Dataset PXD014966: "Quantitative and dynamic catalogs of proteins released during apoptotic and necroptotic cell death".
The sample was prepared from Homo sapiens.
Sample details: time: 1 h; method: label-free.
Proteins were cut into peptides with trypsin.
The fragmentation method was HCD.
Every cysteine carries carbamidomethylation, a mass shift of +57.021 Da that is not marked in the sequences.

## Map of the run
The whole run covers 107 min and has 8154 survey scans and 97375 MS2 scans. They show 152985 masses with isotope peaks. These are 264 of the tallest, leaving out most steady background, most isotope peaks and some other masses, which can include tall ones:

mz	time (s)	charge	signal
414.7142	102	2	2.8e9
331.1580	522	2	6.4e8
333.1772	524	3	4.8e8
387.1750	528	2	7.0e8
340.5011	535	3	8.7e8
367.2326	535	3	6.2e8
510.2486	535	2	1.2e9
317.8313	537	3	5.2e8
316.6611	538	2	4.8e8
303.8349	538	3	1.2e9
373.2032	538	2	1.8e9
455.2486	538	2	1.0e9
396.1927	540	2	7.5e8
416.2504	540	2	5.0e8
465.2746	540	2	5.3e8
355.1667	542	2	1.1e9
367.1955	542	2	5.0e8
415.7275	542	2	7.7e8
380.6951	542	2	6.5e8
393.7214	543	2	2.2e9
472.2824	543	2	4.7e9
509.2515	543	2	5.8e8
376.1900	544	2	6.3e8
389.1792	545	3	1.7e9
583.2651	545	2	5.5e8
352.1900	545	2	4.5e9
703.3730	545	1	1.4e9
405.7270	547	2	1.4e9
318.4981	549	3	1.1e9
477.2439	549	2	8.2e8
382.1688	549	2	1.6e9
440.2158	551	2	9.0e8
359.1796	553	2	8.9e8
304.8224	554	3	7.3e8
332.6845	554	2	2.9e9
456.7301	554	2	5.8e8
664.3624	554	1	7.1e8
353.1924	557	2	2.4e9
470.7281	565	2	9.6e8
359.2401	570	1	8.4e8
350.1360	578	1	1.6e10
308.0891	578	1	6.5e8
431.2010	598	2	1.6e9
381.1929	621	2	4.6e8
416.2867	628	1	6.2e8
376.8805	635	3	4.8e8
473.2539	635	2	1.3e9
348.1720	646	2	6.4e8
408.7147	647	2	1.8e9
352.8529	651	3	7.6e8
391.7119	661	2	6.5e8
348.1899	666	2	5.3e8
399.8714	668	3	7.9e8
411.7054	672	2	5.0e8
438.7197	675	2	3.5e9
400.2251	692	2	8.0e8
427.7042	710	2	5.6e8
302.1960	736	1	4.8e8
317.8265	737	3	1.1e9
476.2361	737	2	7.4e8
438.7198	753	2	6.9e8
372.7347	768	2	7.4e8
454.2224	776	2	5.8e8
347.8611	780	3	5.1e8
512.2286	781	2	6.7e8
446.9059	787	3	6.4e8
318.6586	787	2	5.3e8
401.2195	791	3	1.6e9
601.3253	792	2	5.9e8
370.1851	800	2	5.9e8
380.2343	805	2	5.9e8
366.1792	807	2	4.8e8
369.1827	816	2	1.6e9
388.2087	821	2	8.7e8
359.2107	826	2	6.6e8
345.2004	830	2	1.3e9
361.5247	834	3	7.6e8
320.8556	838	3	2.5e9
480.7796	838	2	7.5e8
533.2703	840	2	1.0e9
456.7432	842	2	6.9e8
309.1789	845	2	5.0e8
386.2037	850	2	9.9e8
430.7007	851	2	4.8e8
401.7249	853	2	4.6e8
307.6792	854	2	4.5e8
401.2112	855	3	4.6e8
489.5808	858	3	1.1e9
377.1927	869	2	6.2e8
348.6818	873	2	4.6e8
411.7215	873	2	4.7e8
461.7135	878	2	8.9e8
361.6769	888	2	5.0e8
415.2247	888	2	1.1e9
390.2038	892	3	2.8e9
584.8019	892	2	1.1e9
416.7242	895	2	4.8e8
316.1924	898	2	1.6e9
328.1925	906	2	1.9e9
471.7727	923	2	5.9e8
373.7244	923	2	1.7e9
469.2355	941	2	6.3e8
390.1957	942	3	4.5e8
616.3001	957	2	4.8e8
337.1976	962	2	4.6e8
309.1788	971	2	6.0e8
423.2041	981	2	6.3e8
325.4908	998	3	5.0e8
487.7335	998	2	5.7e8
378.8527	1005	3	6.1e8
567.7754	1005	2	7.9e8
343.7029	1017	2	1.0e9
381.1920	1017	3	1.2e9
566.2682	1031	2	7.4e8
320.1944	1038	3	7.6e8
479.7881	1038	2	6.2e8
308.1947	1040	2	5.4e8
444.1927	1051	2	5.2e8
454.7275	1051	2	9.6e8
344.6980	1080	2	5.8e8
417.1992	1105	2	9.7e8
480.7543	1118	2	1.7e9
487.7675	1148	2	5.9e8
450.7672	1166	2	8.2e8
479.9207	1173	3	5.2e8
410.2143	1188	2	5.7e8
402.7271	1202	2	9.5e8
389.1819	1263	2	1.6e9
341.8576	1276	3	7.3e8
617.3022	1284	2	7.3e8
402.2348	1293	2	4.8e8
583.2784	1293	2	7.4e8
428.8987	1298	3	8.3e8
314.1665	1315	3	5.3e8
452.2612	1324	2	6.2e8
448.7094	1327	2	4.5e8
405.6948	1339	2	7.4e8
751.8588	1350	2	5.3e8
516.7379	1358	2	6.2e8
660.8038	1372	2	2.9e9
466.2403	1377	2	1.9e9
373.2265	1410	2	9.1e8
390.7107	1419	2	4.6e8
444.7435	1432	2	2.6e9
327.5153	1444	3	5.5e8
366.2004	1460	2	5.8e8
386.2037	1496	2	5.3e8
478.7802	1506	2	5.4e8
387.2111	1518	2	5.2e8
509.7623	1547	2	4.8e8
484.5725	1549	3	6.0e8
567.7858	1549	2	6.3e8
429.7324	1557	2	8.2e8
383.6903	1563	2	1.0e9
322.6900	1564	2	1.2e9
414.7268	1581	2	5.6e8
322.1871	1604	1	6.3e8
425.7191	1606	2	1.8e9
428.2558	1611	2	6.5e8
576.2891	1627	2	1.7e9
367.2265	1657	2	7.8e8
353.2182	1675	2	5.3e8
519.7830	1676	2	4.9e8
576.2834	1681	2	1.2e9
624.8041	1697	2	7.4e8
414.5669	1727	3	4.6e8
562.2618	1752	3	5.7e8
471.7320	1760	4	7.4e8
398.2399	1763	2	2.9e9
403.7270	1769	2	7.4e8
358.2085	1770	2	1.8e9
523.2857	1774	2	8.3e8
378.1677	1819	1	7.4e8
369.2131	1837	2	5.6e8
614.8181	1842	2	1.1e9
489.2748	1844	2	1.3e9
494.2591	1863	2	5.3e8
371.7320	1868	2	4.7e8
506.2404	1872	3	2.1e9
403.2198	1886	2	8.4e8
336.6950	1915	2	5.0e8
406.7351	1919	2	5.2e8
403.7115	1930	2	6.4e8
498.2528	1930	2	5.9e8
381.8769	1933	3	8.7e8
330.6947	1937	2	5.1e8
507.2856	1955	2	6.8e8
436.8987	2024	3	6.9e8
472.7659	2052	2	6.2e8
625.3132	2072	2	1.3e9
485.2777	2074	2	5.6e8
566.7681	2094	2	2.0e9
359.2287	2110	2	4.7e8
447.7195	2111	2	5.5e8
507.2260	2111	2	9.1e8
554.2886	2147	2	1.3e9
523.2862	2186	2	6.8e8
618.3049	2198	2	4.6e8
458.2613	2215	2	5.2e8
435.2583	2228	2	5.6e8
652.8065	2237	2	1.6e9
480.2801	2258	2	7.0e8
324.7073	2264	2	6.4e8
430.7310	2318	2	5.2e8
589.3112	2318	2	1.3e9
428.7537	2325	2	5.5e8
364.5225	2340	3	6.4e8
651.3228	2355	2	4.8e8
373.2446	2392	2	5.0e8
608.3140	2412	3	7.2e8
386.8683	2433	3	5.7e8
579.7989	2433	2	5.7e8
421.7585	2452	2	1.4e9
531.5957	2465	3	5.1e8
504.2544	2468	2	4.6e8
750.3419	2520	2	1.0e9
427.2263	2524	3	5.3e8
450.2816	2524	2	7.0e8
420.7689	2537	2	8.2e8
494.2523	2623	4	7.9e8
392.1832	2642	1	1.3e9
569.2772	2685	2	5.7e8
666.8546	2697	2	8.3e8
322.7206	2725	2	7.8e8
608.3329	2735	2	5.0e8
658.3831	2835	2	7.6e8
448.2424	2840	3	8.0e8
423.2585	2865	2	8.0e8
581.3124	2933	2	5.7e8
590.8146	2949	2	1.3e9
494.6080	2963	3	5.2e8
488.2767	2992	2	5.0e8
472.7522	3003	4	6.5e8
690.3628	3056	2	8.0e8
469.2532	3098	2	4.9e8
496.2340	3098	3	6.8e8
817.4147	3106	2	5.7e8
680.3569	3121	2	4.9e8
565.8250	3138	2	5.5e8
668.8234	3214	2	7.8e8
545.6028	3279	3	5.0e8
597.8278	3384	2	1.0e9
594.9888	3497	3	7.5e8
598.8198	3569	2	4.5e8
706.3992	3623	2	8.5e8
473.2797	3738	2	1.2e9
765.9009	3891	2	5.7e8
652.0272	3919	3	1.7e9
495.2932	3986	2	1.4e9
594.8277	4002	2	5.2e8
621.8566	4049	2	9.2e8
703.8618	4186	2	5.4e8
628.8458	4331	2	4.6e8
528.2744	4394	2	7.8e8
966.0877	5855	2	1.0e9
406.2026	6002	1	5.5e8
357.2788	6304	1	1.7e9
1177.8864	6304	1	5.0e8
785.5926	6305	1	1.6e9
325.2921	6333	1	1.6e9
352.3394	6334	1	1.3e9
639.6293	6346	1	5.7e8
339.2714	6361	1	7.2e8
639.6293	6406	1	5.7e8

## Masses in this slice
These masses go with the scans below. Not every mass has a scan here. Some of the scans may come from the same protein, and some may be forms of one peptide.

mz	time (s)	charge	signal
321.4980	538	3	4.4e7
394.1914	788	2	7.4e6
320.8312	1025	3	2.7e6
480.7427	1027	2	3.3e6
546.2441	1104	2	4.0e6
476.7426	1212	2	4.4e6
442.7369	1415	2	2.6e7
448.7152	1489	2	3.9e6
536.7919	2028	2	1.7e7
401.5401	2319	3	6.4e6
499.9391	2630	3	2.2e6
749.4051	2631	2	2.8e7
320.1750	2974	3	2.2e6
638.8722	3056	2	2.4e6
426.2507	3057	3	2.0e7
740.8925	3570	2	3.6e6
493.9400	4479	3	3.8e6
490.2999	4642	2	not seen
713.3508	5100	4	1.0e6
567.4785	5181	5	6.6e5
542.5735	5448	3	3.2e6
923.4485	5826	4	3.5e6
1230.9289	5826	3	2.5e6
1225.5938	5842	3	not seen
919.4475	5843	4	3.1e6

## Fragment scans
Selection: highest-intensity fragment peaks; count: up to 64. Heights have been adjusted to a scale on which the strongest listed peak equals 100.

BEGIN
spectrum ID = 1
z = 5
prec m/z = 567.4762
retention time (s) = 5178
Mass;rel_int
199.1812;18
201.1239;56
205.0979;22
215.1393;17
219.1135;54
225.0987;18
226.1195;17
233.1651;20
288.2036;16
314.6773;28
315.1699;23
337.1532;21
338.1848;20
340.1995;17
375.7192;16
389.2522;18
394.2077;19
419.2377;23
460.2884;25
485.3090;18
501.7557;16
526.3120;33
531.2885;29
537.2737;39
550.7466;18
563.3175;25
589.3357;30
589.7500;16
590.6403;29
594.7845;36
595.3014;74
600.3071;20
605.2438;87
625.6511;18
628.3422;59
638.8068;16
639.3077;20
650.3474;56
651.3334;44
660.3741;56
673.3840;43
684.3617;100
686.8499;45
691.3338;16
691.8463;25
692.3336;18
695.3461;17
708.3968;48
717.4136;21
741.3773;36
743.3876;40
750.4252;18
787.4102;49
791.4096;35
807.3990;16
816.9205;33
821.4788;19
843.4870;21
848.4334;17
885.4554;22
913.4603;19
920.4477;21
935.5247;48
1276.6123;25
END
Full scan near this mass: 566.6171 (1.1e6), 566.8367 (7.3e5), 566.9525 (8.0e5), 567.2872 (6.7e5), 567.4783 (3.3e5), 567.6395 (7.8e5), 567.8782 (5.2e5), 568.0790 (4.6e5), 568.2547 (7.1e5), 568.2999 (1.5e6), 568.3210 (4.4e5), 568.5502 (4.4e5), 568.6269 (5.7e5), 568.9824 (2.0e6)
Peptide call: GAHN(-nh3)GQGLGNAFLSHISACDGIFHLTR
Chance of being right: 25%
Also possible: GAHNGQ(-nh3)GLGNAFLSHISACDGIFHLTR, probability 10%; GAHNGQGLGN(-nh3)AFLSHISACDGIFHLTR, probability 5%
Localization is not certain.
From: Obg-like ATPase 1 (OLA1, Q9NTK5), if the peptide is right
Labelled peaks, assuming the first: int LSH at 338.1848, y_3 at 389.2522, y_4 at 526.3120, y_10^2 at 595.3014, b_7 at 605.2438, y_11^2 at 638.8068, y_11^2 M+1 at 639.3077, y_5 at 673.3840, y_12^2 at 695.3461, y_14^2 at 807.3990, y_7 at 843.4870, y_11 at 1276.6123

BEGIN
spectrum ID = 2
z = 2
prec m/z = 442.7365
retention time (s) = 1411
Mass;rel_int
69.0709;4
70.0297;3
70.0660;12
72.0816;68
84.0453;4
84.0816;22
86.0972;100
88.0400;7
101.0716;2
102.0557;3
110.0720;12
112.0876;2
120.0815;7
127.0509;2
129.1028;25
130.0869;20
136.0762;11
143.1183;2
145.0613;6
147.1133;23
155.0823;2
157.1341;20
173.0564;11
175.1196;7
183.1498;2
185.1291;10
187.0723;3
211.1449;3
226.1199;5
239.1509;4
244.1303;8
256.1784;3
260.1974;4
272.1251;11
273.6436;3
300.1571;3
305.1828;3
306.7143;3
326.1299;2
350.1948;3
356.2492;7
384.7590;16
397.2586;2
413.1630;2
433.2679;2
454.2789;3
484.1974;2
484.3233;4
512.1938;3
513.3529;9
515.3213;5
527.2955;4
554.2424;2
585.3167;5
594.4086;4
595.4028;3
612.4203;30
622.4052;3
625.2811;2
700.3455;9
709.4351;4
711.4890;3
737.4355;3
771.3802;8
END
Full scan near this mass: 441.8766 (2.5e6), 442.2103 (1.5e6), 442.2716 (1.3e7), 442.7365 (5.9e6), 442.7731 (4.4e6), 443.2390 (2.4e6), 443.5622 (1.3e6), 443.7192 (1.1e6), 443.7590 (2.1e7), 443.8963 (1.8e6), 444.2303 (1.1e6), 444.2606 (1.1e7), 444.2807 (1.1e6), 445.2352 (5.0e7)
Peptide call: IADMGHLK
Chance of being right: 99%
From: Proliferating cell nuclear antigen (PCNA, P12004)
Labelled peaks: imm. K-17 at 84.0816, imm. L/I at 86.0972, imm. D at 88.0400, imm. H at 110.0720, y_1-18 at 129.1028, y_1-17 at 130.0869, y_1 at 147.1133, a_2 at 157.1341, b_2 at 185.1291, y_2 at 260.1974, b_3 at 300.1571, int MGH at 326.1299, y_3 at 397.2586, y_4 at 454.2789, y_5 at 585.3167, b_6 at 625.2811, y_6 at 700.3455, y_7 at 771.3802
Likely co-fragmented peptide: DGVVRPLK/2 at m/z 442.27, with b_2 at 173.0564, b_3 at 272.1251, y_4 at 513.3529, b_5 at 527.2955, y_5 at 612.4203, y_6 at 711.4890, b_7 at 737.4355

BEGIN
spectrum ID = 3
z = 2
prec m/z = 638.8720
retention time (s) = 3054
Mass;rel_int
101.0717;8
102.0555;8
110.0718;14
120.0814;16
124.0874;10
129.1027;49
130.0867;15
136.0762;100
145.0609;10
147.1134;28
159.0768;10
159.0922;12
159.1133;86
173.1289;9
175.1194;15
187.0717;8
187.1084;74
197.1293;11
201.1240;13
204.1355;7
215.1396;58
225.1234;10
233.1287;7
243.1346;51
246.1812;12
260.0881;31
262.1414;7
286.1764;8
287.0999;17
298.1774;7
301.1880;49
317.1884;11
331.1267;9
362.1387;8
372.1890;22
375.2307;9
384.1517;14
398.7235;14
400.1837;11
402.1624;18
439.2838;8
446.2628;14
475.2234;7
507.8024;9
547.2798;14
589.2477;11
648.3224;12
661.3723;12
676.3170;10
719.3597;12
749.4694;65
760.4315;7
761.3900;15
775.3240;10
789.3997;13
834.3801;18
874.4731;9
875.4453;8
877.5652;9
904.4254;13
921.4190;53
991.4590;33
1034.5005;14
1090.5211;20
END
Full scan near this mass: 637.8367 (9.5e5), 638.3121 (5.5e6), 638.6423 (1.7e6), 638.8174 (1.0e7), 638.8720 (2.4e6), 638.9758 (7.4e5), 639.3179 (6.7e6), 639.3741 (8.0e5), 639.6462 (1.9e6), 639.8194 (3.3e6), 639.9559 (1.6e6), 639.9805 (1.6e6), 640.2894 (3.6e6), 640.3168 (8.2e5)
Peptide call: GGDGIKPPPIIGR
Chance of being right: 90%
From: Obg-like ATPase 1 (OLA1, Q9NTK5)
Labelled peaks: y_1 at 175.1194, b_4 at 287.0999, a_5 at 372.1890, b_5 at 400.1837, y_8^2 at 439.2838, y_7 at 749.4694, y_8 at 877.5652
Likely co-fragmented peptide: SVVSDLEADDVK/2 at m/z 638.82, with y_1 at 147.1134, b_2 at 187.1084, y_2 at 246.1812, b_3 at 286.1764, y_6 at 676.3170, y_7 at 789.3997, y_8 at 904.4254, y_9 at 991.4590

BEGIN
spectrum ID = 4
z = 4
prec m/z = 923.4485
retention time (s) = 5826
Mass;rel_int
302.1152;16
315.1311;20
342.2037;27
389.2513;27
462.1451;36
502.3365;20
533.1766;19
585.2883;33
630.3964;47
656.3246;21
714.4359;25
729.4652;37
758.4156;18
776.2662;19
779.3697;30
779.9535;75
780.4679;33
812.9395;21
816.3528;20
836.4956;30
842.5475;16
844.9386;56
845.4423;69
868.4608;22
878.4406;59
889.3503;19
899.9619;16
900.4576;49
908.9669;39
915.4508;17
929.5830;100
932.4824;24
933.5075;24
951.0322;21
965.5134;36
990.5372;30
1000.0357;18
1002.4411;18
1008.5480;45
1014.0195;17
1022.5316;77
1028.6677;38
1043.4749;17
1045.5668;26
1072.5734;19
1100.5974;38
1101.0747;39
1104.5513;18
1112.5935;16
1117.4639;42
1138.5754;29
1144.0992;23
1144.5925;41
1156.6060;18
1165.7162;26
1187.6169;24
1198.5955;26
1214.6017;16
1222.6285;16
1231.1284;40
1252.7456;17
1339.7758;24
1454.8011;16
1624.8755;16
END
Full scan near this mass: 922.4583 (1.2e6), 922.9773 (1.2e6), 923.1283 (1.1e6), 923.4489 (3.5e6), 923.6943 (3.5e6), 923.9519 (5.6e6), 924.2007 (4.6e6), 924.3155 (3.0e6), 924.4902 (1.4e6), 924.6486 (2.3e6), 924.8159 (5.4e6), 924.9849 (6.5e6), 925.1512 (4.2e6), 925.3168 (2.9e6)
Peptide call: DLINEACWDISSSGVNLQSM(ox)DSSHVSLVQLTLR
Chance of being right: 99%
From: Proliferating cell nuclear antigen (PCNA, P12004)
Labelled peaks: int WD at 302.1152, int NEA at 315.1311, b_3 at 342.2037, y_3 at 389.2513, int CWD at 462.1451, y_4 at 502.3365, b_5 at 585.2883, y_5 at 630.3964, b_6 at 656.3246, y_6 at 729.4652, y_15-64^2 at 812.9395, b_7 at 816.3528, y_7 at 842.5475, y_15^2 at 844.9386, y_15^2 M+1 at 845.4423, y_16-18^2 at 899.9619, y_16-17^2 at 900.4576, y_16^2 at 908.9669, y_8 at 929.5830, y_17-64^2 at 933.5075, y_17^2 at 965.5134, y_18-64^2 at 990.5372, b_8 at 1002.4411, y_18-17^2 at 1014.0195, y_18^2 at 1022.5316, b_9 at 1117.4639, y_21^2 at 1144.0992, y_21^2 M+1 at 1144.5925, y_10 at 1165.7162, y_22^2 at 1187.6169, y_23-17^2 at 1222.6285, y_23^2 at 1231.1284, y_11 at 1252.7456, y_12 at 1339.7758, y_13 at 1454.8011, y_15-64 at 1624.8755

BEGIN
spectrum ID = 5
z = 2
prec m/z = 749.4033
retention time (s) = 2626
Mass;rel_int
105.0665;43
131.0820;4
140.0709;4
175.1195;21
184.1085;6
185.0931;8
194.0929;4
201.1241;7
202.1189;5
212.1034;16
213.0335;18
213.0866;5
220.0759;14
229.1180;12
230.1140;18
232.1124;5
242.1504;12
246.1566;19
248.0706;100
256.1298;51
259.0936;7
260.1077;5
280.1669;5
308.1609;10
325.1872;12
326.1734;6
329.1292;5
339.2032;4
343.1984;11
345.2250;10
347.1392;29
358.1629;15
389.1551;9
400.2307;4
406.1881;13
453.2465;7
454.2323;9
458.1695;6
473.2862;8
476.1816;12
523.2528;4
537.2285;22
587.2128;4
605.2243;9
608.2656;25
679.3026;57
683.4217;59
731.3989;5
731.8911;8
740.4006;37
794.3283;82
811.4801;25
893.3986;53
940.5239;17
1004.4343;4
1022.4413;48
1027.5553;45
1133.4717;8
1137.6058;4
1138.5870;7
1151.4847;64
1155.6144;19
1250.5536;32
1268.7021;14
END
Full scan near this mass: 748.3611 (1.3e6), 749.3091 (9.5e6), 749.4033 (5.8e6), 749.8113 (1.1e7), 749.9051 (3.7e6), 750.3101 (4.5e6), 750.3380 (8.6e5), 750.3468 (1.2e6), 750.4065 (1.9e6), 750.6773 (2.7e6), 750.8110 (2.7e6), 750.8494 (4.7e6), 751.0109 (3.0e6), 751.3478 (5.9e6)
Peptide call: QTLQSEQPLQVAR
Chance of being right: 99%
From: 26S proteasome regulatory subunit 7 (PSMC2, P35998)
Labelled peaks: y_1 at 175.1195, a_2 at 202.1189, b_2-18 at 212.1034, b_2-17 at 213.0866, b_2 at 230.1140, y_2 at 246.1566, b_3-18 at 325.1872, b_3-17 at 326.1734, int QPL at 339.2032, b_3 at 343.1984, y_3 at 345.2250, b_4-18 at 453.2465, b_4-17 at 454.2323, y_4 at 473.2862, y_6 at 683.4217, precursor-18^2 at 740.4006, y_7 at 811.4801, y_8 at 940.5239, y_9 at 1027.5553, y_10-18 at 1137.6058, y_10-17 at 1138.5870, y_10 at 1155.6144, y_11 at 1268.7021

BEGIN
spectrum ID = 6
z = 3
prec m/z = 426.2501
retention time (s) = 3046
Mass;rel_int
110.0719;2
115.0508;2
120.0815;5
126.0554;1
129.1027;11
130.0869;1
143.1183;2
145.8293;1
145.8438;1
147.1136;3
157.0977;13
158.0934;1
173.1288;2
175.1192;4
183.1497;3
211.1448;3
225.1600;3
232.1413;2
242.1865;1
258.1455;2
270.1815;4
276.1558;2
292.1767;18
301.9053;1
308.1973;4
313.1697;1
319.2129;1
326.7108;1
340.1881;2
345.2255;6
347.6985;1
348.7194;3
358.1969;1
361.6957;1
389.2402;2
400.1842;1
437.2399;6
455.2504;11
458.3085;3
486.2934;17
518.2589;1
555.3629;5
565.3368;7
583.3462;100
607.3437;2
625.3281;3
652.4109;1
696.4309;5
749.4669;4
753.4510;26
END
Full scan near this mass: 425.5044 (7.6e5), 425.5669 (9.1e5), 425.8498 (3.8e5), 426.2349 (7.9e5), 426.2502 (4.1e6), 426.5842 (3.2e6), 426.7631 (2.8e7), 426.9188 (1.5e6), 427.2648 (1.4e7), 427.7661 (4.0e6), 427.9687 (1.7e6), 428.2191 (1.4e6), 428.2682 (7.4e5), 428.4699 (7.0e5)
The same neutral mass as scan 3, at another charge and at about the same time. The peaks in common include that scan's b_5, y_1 and y_7.
Peptide call: GGDGIKPPPIIGR
Chance of being right: 90%
From: Obg-like ATPase 1 (OLA1, Q9NTK5)
Labelled peaks: b_2 at 115.0508, y_1-17 at 158.0934, y_1 at 175.1192, y_2 at 232.1413, b_7^2 at 313.1697, y_6^2 at 326.7108, y_3 at 345.2255, b_8^2 at 361.6957, b_5 at 400.1842, y_4 at 458.3085, y_5 at 555.3629, b_7 at 625.3281, y_6 at 652.4109, y_7 at 749.4669
Likely co-fragmented peptide: VGLPPLEK/2 at m/z 426.76, with y_1 at 147.1136, b_2 at 157.0977, b_3 at 270.1815, y_2 at 276.1558, y_3 at 389.2402, y_4 at 486.2934, y_5 at 583.3462, y_6 at 696.4309, y_7 at 753.4510

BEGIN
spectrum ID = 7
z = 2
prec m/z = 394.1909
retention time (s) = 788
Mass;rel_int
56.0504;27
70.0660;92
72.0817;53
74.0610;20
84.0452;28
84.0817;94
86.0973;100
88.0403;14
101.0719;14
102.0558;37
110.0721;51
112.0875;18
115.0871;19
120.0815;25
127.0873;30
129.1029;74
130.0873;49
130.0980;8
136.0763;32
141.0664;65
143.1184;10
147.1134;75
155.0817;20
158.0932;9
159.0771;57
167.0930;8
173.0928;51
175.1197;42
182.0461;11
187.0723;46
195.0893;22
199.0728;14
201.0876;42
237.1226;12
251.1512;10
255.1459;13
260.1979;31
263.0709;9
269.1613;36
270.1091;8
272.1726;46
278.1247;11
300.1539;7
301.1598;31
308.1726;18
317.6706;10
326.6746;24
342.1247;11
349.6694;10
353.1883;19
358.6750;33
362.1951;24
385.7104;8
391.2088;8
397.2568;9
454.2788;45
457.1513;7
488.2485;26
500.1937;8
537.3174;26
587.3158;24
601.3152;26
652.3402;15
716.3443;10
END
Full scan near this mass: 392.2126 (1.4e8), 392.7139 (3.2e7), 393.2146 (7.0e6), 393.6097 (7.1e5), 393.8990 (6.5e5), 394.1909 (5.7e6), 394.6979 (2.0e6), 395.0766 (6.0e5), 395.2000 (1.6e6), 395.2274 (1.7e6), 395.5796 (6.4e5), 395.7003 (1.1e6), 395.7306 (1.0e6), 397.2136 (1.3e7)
Against scan 2, this peptide measures about 97.09 Da lighter. Shared peaks include scan 2's y_1, y_2, y_3 and y_4.
Peptide call: ADM(ox)GHLK
Chance of being right: 99%
From: Proliferating cell nuclear antigen (PCNA, P12004)
Labelled peaks: imm. K-17 at 84.0817, imm. L/I at 86.0973, imm. D at 88.0403, imm. H at 110.0721, y_1-18 at 129.1029, y_1-17 at 130.0873, y_1 at 147.1134, a_2 at 159.0771, b_2 at 187.0723, y_2 at 260.1979, y_5-64^2 at 269.1613, b_3-64 at 270.1091, y_5^2 at 301.1598, int GHL at 308.1726, y_6-64^2 at 326.6746, int M(ox)GH at 342.1247, y_6-18^2 at 349.6694, y_6^2 at 358.6750, precursor-64^2 at 362.1951, y_3 at 397.2568, y_4 at 454.2788, int DM(ox)GH at 457.1513, y_5-64 at 537.3174, y_5 at 601.3152, y_6-64 at 652.3402, y_6 at 716.3443

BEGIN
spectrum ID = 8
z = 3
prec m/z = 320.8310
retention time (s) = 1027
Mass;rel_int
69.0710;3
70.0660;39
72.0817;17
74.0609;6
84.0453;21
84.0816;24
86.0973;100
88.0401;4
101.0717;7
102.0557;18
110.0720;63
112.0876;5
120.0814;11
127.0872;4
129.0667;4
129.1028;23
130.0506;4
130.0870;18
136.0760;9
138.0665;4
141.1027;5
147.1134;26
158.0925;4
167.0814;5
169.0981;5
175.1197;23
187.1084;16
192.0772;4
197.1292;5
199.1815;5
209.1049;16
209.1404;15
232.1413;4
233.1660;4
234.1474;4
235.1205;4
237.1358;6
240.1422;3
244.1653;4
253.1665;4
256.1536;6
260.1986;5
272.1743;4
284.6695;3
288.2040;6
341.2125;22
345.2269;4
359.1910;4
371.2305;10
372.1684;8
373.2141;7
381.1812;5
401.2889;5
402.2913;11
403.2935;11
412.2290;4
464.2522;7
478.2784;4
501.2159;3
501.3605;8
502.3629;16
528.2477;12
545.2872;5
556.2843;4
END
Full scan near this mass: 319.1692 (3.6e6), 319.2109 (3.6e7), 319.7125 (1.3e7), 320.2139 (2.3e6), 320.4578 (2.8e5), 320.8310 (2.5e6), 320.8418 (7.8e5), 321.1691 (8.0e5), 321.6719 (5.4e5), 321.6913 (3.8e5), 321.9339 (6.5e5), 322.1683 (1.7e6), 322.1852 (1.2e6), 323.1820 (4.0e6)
Peptide call: AHYEAEIK
Chance of being right: 95%
From: Glomulin (GLMN, Q92990)
Labelled peaks: y_1^2 at 74.0609, imm. E-18 at 84.0453, imm. K-17 at 84.0816, imm. L/I at 86.0973, imm. E at 102.0557, imm. H at 110.0720, y_1-18 at 129.1028, y_1-17 at 130.0870, imm. Y at 136.0760, y_1 at 147.1134, b_2 at 209.1049, y_2 at 260.1986, y_3-18 at 371.2305, b_3 at 372.1684, b_4 at 501.2159

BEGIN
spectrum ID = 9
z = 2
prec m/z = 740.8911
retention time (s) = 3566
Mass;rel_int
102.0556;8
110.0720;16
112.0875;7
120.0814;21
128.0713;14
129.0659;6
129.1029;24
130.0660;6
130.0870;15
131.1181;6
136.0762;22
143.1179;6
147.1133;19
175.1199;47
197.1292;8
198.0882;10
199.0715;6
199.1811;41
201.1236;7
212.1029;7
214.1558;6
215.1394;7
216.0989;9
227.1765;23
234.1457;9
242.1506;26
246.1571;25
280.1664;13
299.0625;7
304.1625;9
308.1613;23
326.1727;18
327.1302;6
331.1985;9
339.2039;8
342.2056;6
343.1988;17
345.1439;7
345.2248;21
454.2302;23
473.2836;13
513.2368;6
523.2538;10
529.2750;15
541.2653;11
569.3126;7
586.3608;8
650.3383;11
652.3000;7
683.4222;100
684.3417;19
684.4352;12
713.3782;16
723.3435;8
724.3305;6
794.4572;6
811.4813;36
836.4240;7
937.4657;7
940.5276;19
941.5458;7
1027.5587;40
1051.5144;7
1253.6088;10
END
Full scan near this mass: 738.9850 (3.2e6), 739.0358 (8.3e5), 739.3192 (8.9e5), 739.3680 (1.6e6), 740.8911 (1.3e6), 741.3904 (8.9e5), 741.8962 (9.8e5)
Against scan 5, this peptide measures about 17.02 Da lighter. Recurring here: that scan's y_1, y_2, y_3, y_4, y_6, y_7, y_8 and y_9. Shifted by that mass: scan 5's b_3 to 326.1727.
Peptide call: (pyro)-QTLQSEQPLQVAR
Chance of being right: 99%
From: 26S proteasome regulatory subunit 7 (PSMC2, P35998)
Labelled peaks: imm. E at 102.0556, imm. R-17 at 112.0875, y_1 at 175.1199, int TL-18 at 197.1292, int QS-18 at 198.0882, int LQ-28 at 214.1558, int TL at 215.1394, int QS at 216.0989, int LQ at 242.1506, y_2 at 246.1571, b_3-18 at 308.1613, b_3 at 326.1727, int QSE-18 at 327.1302, int QPL at 339.2039, int TLQ at 343.1988, int QSE at 345.1439, y_3 at 345.2248, b_4 at 454.2302, y_4 at 473.2836, b_5-18 at 523.2538, b_5 at 541.2653, y_10-18^2 at 569.3126, y_5 at 586.3608, b_6-18 at 652.3000, y_6 at 683.4222, y_7-17 at 794.4572, y_7 at 811.4813, y_8 at 940.5276, y_9 at 1027.5587

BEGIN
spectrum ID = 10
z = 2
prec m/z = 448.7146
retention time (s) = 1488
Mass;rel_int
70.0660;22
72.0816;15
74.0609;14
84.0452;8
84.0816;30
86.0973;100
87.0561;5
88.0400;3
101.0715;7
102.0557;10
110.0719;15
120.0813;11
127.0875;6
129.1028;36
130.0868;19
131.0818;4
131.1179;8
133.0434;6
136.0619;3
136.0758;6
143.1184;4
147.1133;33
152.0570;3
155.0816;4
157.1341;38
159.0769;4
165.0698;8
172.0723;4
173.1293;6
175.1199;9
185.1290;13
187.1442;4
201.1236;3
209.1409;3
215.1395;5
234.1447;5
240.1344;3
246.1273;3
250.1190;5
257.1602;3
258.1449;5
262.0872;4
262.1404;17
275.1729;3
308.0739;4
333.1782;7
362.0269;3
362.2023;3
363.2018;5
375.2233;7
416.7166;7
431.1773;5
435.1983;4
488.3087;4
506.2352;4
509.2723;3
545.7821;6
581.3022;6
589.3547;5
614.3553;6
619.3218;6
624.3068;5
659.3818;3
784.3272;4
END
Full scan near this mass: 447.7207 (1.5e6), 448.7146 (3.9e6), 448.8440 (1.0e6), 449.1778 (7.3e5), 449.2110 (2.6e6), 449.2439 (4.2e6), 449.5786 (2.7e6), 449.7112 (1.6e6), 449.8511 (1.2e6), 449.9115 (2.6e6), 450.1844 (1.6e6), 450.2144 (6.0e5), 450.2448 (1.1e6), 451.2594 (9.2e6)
Peptide call: M(ox)CTLIDK
Chance of being right: 99%
From: Coatomer subunit alpha (COPA, P53621)
Labelled peaks: imm. T at 74.0609, imm. K-17 at 84.0816, imm. L/I at 86.0973, imm. D at 88.0400, y_1-18 at 129.1028, y_1-17 at 130.0868, imm. C(cam) at 133.0434, y_1 at 147.1133, y_2 at 262.1404, b_2 at 308.0739, y_3 at 375.2233, precursor-64^2 at 416.7166, y_4 at 488.3087, y_5 at 589.3547

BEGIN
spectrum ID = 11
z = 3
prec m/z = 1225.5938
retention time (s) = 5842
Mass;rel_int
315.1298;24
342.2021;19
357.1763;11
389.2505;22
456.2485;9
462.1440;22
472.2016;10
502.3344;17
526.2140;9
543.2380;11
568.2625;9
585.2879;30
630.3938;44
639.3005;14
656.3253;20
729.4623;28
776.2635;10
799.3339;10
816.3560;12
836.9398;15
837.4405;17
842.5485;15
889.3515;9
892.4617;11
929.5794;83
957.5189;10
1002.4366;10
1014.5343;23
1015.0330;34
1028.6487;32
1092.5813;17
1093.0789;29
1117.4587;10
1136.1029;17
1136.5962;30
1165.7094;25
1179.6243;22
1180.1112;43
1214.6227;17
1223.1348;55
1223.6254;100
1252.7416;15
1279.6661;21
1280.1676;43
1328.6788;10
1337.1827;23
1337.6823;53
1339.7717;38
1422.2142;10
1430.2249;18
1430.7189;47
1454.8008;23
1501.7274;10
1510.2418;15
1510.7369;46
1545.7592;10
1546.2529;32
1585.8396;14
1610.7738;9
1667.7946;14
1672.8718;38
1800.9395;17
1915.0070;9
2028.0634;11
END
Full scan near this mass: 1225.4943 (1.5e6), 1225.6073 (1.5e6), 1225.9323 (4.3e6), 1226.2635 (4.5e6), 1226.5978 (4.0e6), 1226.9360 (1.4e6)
Against scan 4, the neutral mass is about 16.01 Da lighter. Recurring here: scan 4's y_5, y_6, y_7, y_8, y_10, y_11, y_12 and y_13. Moved by the same mass, divided by the ion's charge: that scan's y_15^2 to 836.9398, y_17^2 to 957.5189, y_18^2 to 1014.5343, y_21^2 to 1136.1029, y_22^2 to 1179.6243.
Peptide call: DLINEACWDISSSGVNLQSMDSSHVSLVQLTLR
Chance of being right: 99%
From: Proliferating cell nuclear antigen (PCNA, P12004)
Labelled peaks: int NEA at 315.1298, b_3 at 342.2021, int INE at 357.1763, y_3 at 389.2505, b_4 at 456.2485, int CWD at 462.1440, y_4 at 502.3344, b_5-17 at 568.2625, b_5 at 585.2879, y_5 at 630.3938, b_6-17 at 639.3005, b_6 at 656.3253, y_6 at 729.4623, b_7-17 at 799.3339, b_7 at 816.3560, y_15^2 at 836.9398, y_15^2 M+1 at 837.4405, y_7 at 842.5485, y_16-17^2 at 892.4617, y_8 at 929.5794, y_17^2 at 957.5189, b_8 at 1002.4366, y_18^2 at 1014.5343, y_18^2 M+1 at 1015.0330, y_9 at 1028.6487, y_20^2 at 1092.5813, y_20^2 M+1 at 1093.0789, b_9 at 1117.4587, y_21^2 at 1136.1029, y_21^2 M+1 at 1136.5962, y_10 at 1165.7094, y_22^2 at 1179.6243, y_23-17^2 at 1214.6227, y_23^2 at 1223.1348, y_11 at 1252.7416, y_24^2 at 1279.6661, y_24^2 M+1 at 1280.1676, y_25-17^2 at 1328.6788, y_25^2 at 1337.1827, y_25^2 M+1 at 1337.6823, y_12 at 1339.7717, y_26^2 at 1430.2249, y_26^2 M+1 at 1430.7189, y_13 at 1454.8008, y_27-17^2 at 1501.7274, y_27^2 at 1510.2418, y_27^2 M+1 at 1510.7369, y_28^2 at 1545.7592, y_28^2 M+1 at 1546.2529, y_14 at 1585.8396, y_15 at 1672.8718, y_16 at 1800.9395, y_18 at 2028.0634

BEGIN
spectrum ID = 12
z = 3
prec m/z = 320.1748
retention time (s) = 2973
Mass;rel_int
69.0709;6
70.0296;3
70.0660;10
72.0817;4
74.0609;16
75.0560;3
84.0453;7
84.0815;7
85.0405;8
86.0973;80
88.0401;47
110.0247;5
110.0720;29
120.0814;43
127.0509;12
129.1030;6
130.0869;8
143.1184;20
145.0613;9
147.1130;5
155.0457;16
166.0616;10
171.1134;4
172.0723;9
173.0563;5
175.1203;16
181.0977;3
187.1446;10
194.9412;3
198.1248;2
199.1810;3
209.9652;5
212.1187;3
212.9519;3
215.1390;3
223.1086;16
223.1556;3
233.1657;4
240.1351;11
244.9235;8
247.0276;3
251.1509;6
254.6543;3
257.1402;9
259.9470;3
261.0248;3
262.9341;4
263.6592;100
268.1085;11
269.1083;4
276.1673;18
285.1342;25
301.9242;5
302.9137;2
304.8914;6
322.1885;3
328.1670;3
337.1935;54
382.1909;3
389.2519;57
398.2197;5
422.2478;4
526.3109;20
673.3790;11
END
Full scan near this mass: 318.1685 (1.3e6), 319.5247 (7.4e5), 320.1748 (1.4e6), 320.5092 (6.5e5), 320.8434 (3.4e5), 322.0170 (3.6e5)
Peptide call: DGIFHLTR
Chance of being right: 99%
From: Obg-like ATPase 1 (OLA1, Q9NTK5)
Labelled peaks: imm. T at 74.0609, imm. L/I at 86.0973, a_1 at 88.0401, imm. H at 110.0720, imm. F at 120.0814, int GI-28 at 143.1184, a_2 at 145.0613, b_2-18 at 155.0457, int GI at 171.1134, b_2 at 173.0563, y_1 at 175.1203, int LT-28 at 187.1446, int LT at 215.1390, int HL-28 at 223.1556, int HL at 251.1509, y_4-18^2 at 254.6543, int FH-28 at 257.1402, y_4^2 at 263.6592, y_2 at 276.1673, int FH at 285.1342, y_5^2 at 337.1935, y_3 at 389.2519, int IFH at 398.2197, y_7^2 at 422.2478, y_4 at 526.3109, y_5 at 673.3790

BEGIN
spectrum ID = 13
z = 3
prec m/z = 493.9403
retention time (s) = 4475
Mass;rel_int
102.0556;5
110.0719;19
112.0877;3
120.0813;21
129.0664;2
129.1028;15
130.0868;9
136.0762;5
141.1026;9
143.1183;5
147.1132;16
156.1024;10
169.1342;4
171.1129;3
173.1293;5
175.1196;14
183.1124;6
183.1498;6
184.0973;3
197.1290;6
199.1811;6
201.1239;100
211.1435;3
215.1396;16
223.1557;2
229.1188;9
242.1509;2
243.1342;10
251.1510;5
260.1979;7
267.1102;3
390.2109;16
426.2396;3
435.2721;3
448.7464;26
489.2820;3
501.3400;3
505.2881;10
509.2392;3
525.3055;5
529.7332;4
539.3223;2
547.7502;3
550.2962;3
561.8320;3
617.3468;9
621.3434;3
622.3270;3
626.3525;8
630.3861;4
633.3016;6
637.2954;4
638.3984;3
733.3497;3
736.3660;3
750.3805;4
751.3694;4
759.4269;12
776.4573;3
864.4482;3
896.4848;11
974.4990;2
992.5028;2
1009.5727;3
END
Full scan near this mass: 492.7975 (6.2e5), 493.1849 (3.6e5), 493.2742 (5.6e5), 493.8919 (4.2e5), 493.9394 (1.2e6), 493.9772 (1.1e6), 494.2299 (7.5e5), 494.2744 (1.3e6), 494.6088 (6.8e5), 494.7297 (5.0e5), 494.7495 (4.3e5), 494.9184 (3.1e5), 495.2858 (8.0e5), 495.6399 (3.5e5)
Peptide call: DIEIIHEELQLK
Chance of being right: 99%
From: Obg-like ATPase 1 (OLA1, Q9NTK5)
Labelled peaks: imm. E at 102.0556, imm. H at 110.0719, y_1-18 at 129.1028, y_1-17 at 130.0868, y_1 at 147.1132, a_2 at 201.1239, int IE-28 at 215.1396, int IH-28 at 223.1557, b_2 at 229.1188, int LQ at 242.1509, int IE at 243.1342, int IH at 251.1510, y_2 at 260.1979, int HE at 267.1102, y_7^2 at 448.7464, y_4 at 501.3400, y_8^2 at 505.2881, int IHEE at 509.2392, y_9^2 at 561.8320, y_10-18^2 at 617.3468, y_10^2 at 626.3525, y_5 at 630.3861, y_6 at 759.4269, y_7 at 896.4848, y_8 at 1009.5727

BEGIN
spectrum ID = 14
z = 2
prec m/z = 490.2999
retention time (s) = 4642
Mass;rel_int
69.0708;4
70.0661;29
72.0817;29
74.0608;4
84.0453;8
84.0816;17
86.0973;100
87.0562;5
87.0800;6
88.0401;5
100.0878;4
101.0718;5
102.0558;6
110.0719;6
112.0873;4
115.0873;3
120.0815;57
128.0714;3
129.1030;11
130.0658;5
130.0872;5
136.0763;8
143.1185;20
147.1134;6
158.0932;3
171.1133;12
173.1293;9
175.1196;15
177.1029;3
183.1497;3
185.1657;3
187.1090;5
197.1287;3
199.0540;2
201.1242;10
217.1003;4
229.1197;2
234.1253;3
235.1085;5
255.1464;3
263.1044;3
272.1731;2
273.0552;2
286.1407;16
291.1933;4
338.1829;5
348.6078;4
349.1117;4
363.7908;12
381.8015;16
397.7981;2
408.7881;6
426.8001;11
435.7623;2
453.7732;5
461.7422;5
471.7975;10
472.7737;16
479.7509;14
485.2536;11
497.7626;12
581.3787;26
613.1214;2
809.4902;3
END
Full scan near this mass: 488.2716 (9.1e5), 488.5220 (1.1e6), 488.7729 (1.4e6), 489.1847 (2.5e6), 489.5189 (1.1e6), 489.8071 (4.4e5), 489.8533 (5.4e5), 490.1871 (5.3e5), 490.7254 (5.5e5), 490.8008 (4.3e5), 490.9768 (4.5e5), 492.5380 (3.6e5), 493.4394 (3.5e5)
Peptide call: GIDIPVLPR
Chance of being right: 98%
From: Phosphatidylinositol 4,5-bisphosphate 3-kinase catalytic subunit gamma isoform (PIK3CG, P48736)
Labelled peaks: imm. P at 70.0661, imm. V at 72.0817, imm. L/I at 86.0973, imm. D at 88.0401, imm. R-17 at 112.0873, a_2 at 143.1185, y_1-17 at 158.0932, b_2 at 171.1133, y_1 at 175.1196, int PV at 197.1287, int ID-28 at 201.1242, int ID at 229.1197, y_2-17 at 255.1464, y_2 at 272.1731, b_3 at 286.1407, y_5^2 at 291.1933, y_5 at 581.3787, y_7 at 809.4902

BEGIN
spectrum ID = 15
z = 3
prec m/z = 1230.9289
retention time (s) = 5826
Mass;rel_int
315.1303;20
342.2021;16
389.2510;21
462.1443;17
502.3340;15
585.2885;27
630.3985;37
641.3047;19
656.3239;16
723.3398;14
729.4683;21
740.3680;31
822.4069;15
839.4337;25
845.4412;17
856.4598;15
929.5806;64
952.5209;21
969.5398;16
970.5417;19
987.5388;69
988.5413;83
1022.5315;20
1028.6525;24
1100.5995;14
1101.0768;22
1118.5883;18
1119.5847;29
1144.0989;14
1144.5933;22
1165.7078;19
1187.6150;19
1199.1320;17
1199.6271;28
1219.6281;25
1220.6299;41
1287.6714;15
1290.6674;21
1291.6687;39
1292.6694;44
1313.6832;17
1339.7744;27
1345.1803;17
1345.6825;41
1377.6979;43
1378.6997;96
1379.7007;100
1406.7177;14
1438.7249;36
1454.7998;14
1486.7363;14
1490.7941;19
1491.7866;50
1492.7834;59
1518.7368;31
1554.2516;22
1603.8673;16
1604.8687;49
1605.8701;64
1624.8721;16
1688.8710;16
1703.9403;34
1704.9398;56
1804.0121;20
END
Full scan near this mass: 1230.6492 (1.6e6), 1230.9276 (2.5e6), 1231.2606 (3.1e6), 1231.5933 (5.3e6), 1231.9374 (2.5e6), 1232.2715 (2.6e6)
The same neutral mass as scan 4, at another charge and at about the same time. Shared peaks include that scan's y_6, y_8, y_10, y_12, y_13, y_18^2, y_21^2 and y_22^2.
Peptide call: DLINEACWDISSSGVNLQSM(ox)DSSHVSLVQLTLR
Chance of being right: 99%
From: Proliferating cell nuclear antigen (PCNA, P12004)
Labelled peaks: int NEA at 315.1303, b_3 at 342.2021, y_3 at 389.2510, int CWD at 462.1443, y_4 at 502.3340, b_5 at 585.2885, y_5 at 630.3985, b_6 at 656.3239, y_6 at 729.4683, y_8 at 929.5806, y_18^2 at 1022.5315, y_9 at 1028.6525, y_21^2 at 1144.0989, y_21^2 M+1 at 1144.5933, y_10 at 1165.7078, y_22^2 at 1187.6150, y_24^2 at 1287.6714, y_12 at 1339.7744, y_25^2 at 1345.1803, y_25^2 M+1 at 1345.6825, y_13 at 1454.7998, y_15-64 at 1624.8721, y_15 at 1688.8710

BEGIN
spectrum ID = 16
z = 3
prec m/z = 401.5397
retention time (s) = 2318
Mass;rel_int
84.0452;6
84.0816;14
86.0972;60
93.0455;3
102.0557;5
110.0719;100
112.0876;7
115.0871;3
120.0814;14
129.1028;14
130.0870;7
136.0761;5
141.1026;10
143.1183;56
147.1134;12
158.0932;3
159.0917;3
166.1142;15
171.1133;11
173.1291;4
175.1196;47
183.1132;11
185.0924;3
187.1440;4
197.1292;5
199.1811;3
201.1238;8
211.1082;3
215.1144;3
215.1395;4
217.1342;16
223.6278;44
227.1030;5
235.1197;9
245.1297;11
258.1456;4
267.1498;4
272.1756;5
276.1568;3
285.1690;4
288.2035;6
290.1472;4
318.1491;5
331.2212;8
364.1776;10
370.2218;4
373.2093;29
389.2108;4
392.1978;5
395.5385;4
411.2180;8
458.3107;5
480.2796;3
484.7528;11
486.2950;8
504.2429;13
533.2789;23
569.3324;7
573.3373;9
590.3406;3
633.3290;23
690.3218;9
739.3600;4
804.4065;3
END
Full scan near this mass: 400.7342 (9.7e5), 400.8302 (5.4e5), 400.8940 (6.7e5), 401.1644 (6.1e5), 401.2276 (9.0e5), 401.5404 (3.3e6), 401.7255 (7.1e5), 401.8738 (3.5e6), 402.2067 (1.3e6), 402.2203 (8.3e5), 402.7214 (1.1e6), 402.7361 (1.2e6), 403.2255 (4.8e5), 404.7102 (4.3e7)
Peptide call: HPFFLDDRR
Chance of being right: 99%
From: Acid ceramidase (ASAH1, Q13510)
Labelled peaks: imm. L/I at 86.0972, imm. H at 110.0719, imm. R-17 at 112.0876, imm. F at 120.0814, y_1-17 at 158.0932, y_2^2 at 166.1142, y_1 at 175.1196, y_3-17^2 at 215.1144, int PF-28 at 217.1342, y_3^2 at 223.6278, b_2 at 235.1197, int PF at 245.1297, y_2 at 331.2212, b_3-18 at 364.1776, int PFF at 392.1978, precursor-18^3 at 395.5385, y_6^2 at 411.2180, y_7^2 at 484.7528, y_8^2 at 533.2789, b_6-18 at 739.3600, y_6-17 at 804.4065

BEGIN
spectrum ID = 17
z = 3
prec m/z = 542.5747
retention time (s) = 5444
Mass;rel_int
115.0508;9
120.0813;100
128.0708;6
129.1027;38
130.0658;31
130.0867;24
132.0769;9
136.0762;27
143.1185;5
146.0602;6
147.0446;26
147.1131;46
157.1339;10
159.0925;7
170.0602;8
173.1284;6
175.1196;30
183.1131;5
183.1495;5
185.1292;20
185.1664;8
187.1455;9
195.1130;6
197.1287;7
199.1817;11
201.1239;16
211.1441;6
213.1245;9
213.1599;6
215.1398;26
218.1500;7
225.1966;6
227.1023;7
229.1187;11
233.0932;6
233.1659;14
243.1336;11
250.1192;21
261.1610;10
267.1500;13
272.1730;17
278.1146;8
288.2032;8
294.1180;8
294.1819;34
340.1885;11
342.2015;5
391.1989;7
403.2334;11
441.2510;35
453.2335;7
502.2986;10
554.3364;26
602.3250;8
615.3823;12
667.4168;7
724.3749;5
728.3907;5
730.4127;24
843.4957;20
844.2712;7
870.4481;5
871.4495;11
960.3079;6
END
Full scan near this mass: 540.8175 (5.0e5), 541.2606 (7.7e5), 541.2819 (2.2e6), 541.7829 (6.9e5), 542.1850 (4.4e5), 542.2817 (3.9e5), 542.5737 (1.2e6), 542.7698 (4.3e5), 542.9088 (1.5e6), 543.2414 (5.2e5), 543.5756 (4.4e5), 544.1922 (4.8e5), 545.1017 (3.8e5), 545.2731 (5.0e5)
Peptide call: NYIVEDGDIIFFK plus an iron(III) ion in place of three protons (+52.911 Da), site not determined
Chance of being right: 90%
From: Obg-like ATPase 1 (OLA1, Q9NTK5)
Labelled peaks: imm. F at 120.0813, y_1-18 at 129.1027, y_1-17 at 130.0867, imm. Y at 136.0762, y_1 at 147.1131, a_2 at 250.1192, b_2 at 278.1146, y_2 at 294.1819, int DII at 342.2015, b_3 at 391.1989, y_3 at 441.2510, y_4 at 554.3364, y_5 at 667.4168, b_7 at 844.2712

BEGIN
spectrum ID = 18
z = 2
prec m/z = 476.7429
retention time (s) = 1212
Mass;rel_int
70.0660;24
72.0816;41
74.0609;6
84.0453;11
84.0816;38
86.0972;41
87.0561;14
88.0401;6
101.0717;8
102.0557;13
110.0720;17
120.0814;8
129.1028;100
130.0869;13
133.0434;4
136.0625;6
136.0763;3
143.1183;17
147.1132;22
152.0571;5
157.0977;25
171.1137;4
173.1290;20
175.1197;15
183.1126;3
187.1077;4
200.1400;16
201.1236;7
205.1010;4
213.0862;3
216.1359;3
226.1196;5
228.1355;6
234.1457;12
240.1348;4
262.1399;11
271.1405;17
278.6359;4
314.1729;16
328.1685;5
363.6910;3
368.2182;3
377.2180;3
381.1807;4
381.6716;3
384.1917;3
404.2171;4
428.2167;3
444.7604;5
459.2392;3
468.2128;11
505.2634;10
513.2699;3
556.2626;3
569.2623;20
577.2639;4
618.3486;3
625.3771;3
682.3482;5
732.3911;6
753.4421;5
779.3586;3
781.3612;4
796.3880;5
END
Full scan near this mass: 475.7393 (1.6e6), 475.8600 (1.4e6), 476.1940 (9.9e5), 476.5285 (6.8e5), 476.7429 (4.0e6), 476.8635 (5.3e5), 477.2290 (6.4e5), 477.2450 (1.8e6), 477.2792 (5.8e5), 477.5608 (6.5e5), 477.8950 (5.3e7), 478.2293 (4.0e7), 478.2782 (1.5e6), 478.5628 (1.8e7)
Peptide call: GVNLTSM(ox)SK
Chance of being right: 99%
From: Proliferating cell nuclear antigen (PCNA, P12004)
Labelled peaks: imm. V at 72.0816, imm. T at 74.0609, imm. K-17 at 84.0816, imm. L/I at 86.0972, imm. N at 87.0561, a_2 at 129.1028, y_1-17 at 130.0869, y_1 at 147.1132, b_2 at 157.0977, int NL-28 at 200.1400, y_2-18 at 216.1359, int NL at 228.1355, y_2 at 234.1457, b_3 at 271.1405, y_3 at 381.1807, y_4-64 at 404.2171, y_4 at 468.2128, y_5-64 at 505.2634, y_5 at 569.2623, y_6-64 at 618.3486, y_6 at 682.3482, y_7-64 at 732.3911, y_7-17 at 779.3586, y_7 at 796.3880

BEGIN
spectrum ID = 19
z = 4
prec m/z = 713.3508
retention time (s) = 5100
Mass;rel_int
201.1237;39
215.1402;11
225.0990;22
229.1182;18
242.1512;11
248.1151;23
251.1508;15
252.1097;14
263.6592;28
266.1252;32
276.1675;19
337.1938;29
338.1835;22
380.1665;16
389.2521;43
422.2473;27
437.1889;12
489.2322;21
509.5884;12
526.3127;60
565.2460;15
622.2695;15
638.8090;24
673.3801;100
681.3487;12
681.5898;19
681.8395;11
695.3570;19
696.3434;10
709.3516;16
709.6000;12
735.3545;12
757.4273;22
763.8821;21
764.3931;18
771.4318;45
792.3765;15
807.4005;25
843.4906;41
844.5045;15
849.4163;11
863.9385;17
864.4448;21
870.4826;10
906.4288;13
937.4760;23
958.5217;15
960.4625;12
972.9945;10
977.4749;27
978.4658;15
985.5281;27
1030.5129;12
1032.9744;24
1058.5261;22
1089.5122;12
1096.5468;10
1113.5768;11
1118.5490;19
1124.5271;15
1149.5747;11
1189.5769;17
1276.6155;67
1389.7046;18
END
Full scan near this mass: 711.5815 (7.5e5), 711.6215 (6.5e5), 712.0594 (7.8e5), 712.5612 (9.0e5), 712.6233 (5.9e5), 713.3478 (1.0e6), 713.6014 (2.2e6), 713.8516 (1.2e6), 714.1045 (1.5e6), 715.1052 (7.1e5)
Relative to scan 12, this peptide measures about 1891.87 Da heavier. Shared peaks include that scan's y_2, y_3, y_4, y_4^2, y_5, y_5^2 and y_7^2.
Peptide call: GAHNGQGLGNAFLSHISACDGIFHLTR
Chance of being right: 99%
From: Obg-like ATPase 1 (OLA1, Q9NTK5)
Labelled peaks: int LS at 201.1237, int LT at 215.1402, int SH at 225.0990, b_3-18 at 248.1151, int HI at 251.1508, int HN at 252.1097, y_4^2 at 263.6592, b_3 at 266.1252, y_2 at 276.1675, y_5^2 at 337.1938, int LSH at 338.1835, b_4 at 380.1665, y_3 at 389.2521, y_7^2 at 422.2473, b_5 at 437.1889, b_11^2 at 489.2322, y_13^3 at 509.5884, y_4 at 526.3127, b_6 at 565.2460, b_7 at 622.2695, y_11^2 at 638.8090, y_5 at 673.3801, y_12^2 at 695.3570, b_8 at 735.3545, y_13^2 at 763.8821, b_9 at 792.3765, y_14^2 at 807.4005, y_7 at 843.4906, y_15^2 at 863.9385, y_15^2 M+1 at 864.4448, b_10 at 906.4288, y_16^2 at 937.4760, y_8 at 958.5217, y_17^2 at 972.9945, b_21^2 at 1032.9744, y_19^2 at 1058.5261, b_22^2 at 1089.5122, y_9 at 1118.5490, b_12 at 1124.5271, y_10 at 1189.5769, y_11 at 1276.6155, y_12 at 1389.7046

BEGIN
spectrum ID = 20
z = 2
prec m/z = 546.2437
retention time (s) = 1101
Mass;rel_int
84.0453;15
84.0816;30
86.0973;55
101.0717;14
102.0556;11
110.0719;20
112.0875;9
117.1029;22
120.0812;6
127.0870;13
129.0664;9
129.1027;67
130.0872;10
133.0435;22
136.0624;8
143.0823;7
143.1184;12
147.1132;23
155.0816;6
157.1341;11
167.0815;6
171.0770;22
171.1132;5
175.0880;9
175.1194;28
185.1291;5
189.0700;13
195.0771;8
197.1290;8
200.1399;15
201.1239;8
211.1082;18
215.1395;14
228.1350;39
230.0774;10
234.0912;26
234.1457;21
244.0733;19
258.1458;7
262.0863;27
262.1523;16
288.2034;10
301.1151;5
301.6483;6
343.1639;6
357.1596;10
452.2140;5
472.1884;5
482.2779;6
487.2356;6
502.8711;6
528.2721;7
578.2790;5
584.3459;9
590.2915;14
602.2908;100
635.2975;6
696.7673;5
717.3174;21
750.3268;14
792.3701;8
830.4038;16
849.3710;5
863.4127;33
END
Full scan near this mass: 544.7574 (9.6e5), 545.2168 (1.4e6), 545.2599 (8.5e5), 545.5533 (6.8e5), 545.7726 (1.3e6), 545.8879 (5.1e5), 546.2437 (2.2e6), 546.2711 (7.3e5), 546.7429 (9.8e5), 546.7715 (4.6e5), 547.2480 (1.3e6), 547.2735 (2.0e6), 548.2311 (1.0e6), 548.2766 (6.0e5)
Peptide call: CTIDPNESR
Chance of being right: 99%
From: Obg-like ATPase 1 (OLA1, Q9NTK5)
Labelled peaks: imm. E-18 at 84.0453, imm. L/I at 86.0973, imm. E at 102.0556, imm. R-17 at 112.0875, a_1 at 133.0435, y_1 at 175.1194, a_2 at 234.0912, b_2-18 at 244.0733, b_2 at 262.0863, y_2 at 262.1523, y_5^2 at 301.6483, b_3-18 at 357.1596, b_4-18 at 472.1884, y_5 at 602.2908, y_6 at 717.3174, y_7 at 830.4038

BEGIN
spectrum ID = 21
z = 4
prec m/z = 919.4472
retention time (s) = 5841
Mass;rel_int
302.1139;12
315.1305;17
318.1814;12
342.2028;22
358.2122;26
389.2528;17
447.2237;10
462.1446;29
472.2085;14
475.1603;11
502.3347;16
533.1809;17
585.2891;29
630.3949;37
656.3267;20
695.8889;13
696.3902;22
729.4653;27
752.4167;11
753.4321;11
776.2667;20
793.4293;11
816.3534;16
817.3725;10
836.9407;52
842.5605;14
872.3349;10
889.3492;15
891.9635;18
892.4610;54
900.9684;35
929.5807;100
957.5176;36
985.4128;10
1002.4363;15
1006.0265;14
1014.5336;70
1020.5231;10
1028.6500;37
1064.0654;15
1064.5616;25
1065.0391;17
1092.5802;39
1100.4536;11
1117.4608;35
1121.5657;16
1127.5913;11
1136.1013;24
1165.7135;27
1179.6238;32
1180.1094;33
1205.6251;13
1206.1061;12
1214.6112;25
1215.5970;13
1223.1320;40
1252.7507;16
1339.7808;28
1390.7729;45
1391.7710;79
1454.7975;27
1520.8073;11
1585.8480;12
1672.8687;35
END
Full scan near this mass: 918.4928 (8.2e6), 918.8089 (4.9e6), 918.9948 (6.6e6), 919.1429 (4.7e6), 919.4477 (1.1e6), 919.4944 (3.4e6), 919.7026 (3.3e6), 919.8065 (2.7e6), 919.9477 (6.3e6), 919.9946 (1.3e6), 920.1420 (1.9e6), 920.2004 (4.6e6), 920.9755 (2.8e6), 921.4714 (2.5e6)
Same neutral mass as scan 11, in a different charge state and at about the same time. Recurring here: that scan's y_15, y_15^2, y_17^2, y_18^2, y_20^2, y_21^2, y_22^2 and y_23^2.
Peptide call: DLINEACWDISSSGVNLQSMDSSHVSLVQLTLR
Chance of being right: 99%
From: Proliferating cell nuclear antigen (PCNA, P12004)
Labelled peaks: int WD at 302.1139, int NEA at 315.1305, b_3 at 342.2028, y_3 at 389.2528, int CWD at 462.1446, int NEAC at 475.1603, y_4 at 502.3347, int ACWD at 533.1809, b_5 at 585.2891, y_5 at 630.3949, b_6 at 656.3267, y_6 at 729.4653, y_14^2 at 793.4293, b_7 at 816.3534, y_15^2 at 836.9407, y_7 at 842.5605, y_16-18^2 at 891.9635, y_16-17^2 at 892.4610, y_16^2 at 900.9684, y_8 at 929.5807, y_17^2 at 957.5176, b_8-17 at 985.4128, b_8 at 1002.4363, y_18-17^2 at 1006.0265, y_18^2 at 1014.5336, y_9 at 1028.6500, y_19^2 at 1064.0654, y_19^2 M+1 at 1064.5616, y_20^2 at 1092.5802, b_9-17 at 1100.4536, b_9 at 1117.4608, y_21-17^2 at 1127.5913, y_21^2 at 1136.1013, y_10 at 1165.7135, y_22^2 at 1179.6238, y_23-17^2 at 1214.6112, y_23^2 at 1223.1320, y_11 at 1252.7507, y_12 at 1339.7808, y_13 at 1454.7975, y_14 at 1585.8480, y_15 at 1672.8687

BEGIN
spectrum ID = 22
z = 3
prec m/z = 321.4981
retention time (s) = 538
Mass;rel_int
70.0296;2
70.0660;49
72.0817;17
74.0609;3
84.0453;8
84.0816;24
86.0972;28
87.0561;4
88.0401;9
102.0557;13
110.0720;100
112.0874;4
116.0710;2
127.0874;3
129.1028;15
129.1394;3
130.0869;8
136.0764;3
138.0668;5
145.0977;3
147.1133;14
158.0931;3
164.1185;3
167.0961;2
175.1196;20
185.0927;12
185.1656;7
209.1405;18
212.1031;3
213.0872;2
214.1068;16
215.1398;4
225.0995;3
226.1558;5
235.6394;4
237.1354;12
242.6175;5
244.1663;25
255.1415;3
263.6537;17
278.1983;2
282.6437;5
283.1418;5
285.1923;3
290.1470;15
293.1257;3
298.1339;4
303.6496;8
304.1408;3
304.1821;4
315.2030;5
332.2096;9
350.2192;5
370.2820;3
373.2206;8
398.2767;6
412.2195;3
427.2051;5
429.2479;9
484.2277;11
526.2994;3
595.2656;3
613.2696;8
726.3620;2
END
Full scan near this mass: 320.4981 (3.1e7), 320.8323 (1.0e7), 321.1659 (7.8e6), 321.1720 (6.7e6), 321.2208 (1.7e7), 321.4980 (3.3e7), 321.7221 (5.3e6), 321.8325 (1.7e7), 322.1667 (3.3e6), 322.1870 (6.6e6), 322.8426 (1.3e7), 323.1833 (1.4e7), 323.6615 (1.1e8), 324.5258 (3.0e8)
Peptide call: HVLEGHDR
Chance of being right: 99%
From: Coatomer subunit alpha (COPA, P53621)
Labelled peaks: imm. V at 72.0817, imm. E-18 at 84.0453, imm. L/I at 86.0972, imm. D at 88.0401, imm. E at 102.0557, imm. H at 110.0720, imm. R-17 at 112.0874, y_1-17 at 158.0931, y_1 at 175.1196, a_2 at 209.1405, y_3^2 at 214.1068, b_2 at 237.1354, y_4^2 at 242.6175, y_2 at 290.1470, y_5-18^2 at 298.1339, b_3-18 at 332.2096, b_3 at 350.2192, y_3 at 427.2051, y_4 at 484.2277, y_5-18 at 595.2656, y_5 at 613.2696, y_6 at 726.3620

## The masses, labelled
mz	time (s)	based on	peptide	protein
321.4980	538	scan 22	HVLEGHDR	COPA
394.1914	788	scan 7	ADM(ox)GHLK	PCNA
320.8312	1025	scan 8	AHYEAEIK	GLMN
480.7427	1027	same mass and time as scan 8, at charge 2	AHYEAEIK	GLMN
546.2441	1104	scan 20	CTIDPNESR	OLA1
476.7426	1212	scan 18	GVNLTSM(ox)SK	PCNA
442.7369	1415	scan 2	IADMGHLK	PCNA
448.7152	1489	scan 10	M(ox)CTLIDK	COPA
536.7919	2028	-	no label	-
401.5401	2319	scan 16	HPFFLDDRR	ASAH1
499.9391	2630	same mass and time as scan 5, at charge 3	QTLQSEQPLQVAR	PSMC2
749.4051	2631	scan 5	QTLQSEQPLQVAR	PSMC2
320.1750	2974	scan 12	DGIFHLTR	OLA1
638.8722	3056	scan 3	GGDGIKPPPIIGR	OLA1
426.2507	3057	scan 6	GGDGIKPPPIIGR	OLA1
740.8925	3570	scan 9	(pyro)-QTLQSEQPLQVAR	PSMC2
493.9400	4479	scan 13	DIEIIHEELQLK	OLA1
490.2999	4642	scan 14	GIDIPVLPR	PIK3CG
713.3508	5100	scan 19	GAHNGQGLGNAFLSHISACDGIFHLTR	OLA1
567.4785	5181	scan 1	GAHN(-nh3)GQGLGNAFLSHISACDGIFHLTR (only a guess)	OLA1, if the peptide is right
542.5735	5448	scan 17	NYIVEDGDIIFFK and an iron(III) ion in place of three protons (+52.911 Da), position not fixed by the fragments	OLA1
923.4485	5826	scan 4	DLINEACWDISSSGVNLQSM(ox)DSSHVSLVQLTLR	PCNA
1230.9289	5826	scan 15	DLINEACWDISSSGVNLQSM(ox)DSSHVSLVQLTLR	PCNA
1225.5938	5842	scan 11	DLINEACWDISSSGVNLQSMDSSHVSLVQLTLR	PCNA
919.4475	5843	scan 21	DLINEACWDISSSGVNLQSMDSSHVSLVQLTLR	PCNA

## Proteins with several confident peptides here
- Scans 2, 4, 7, 11, 15, 18 and 21: 4 peptides of Proliferating cell nuclear antigen (PCNA, P12004). These scans cover residues 21-53, 69-77 and 241-248 of its 261 residues.
- Scans 3, 6, 12, 13, 17, 19 and 20: 6 peptides of Obg-like ATPase 1 (OLA1, Q9NTK5). These scans cover residues 6-18, 55-63, 99-125, 144-155 and 374-386 of its 396 residues. Scan 1 may belong here too.
- Scans 10 and 22: 2 peptides of Coatomer subunit alpha (COPA, P53621). These scans cover residues 40-46 and 199-206 of its 1224 residues.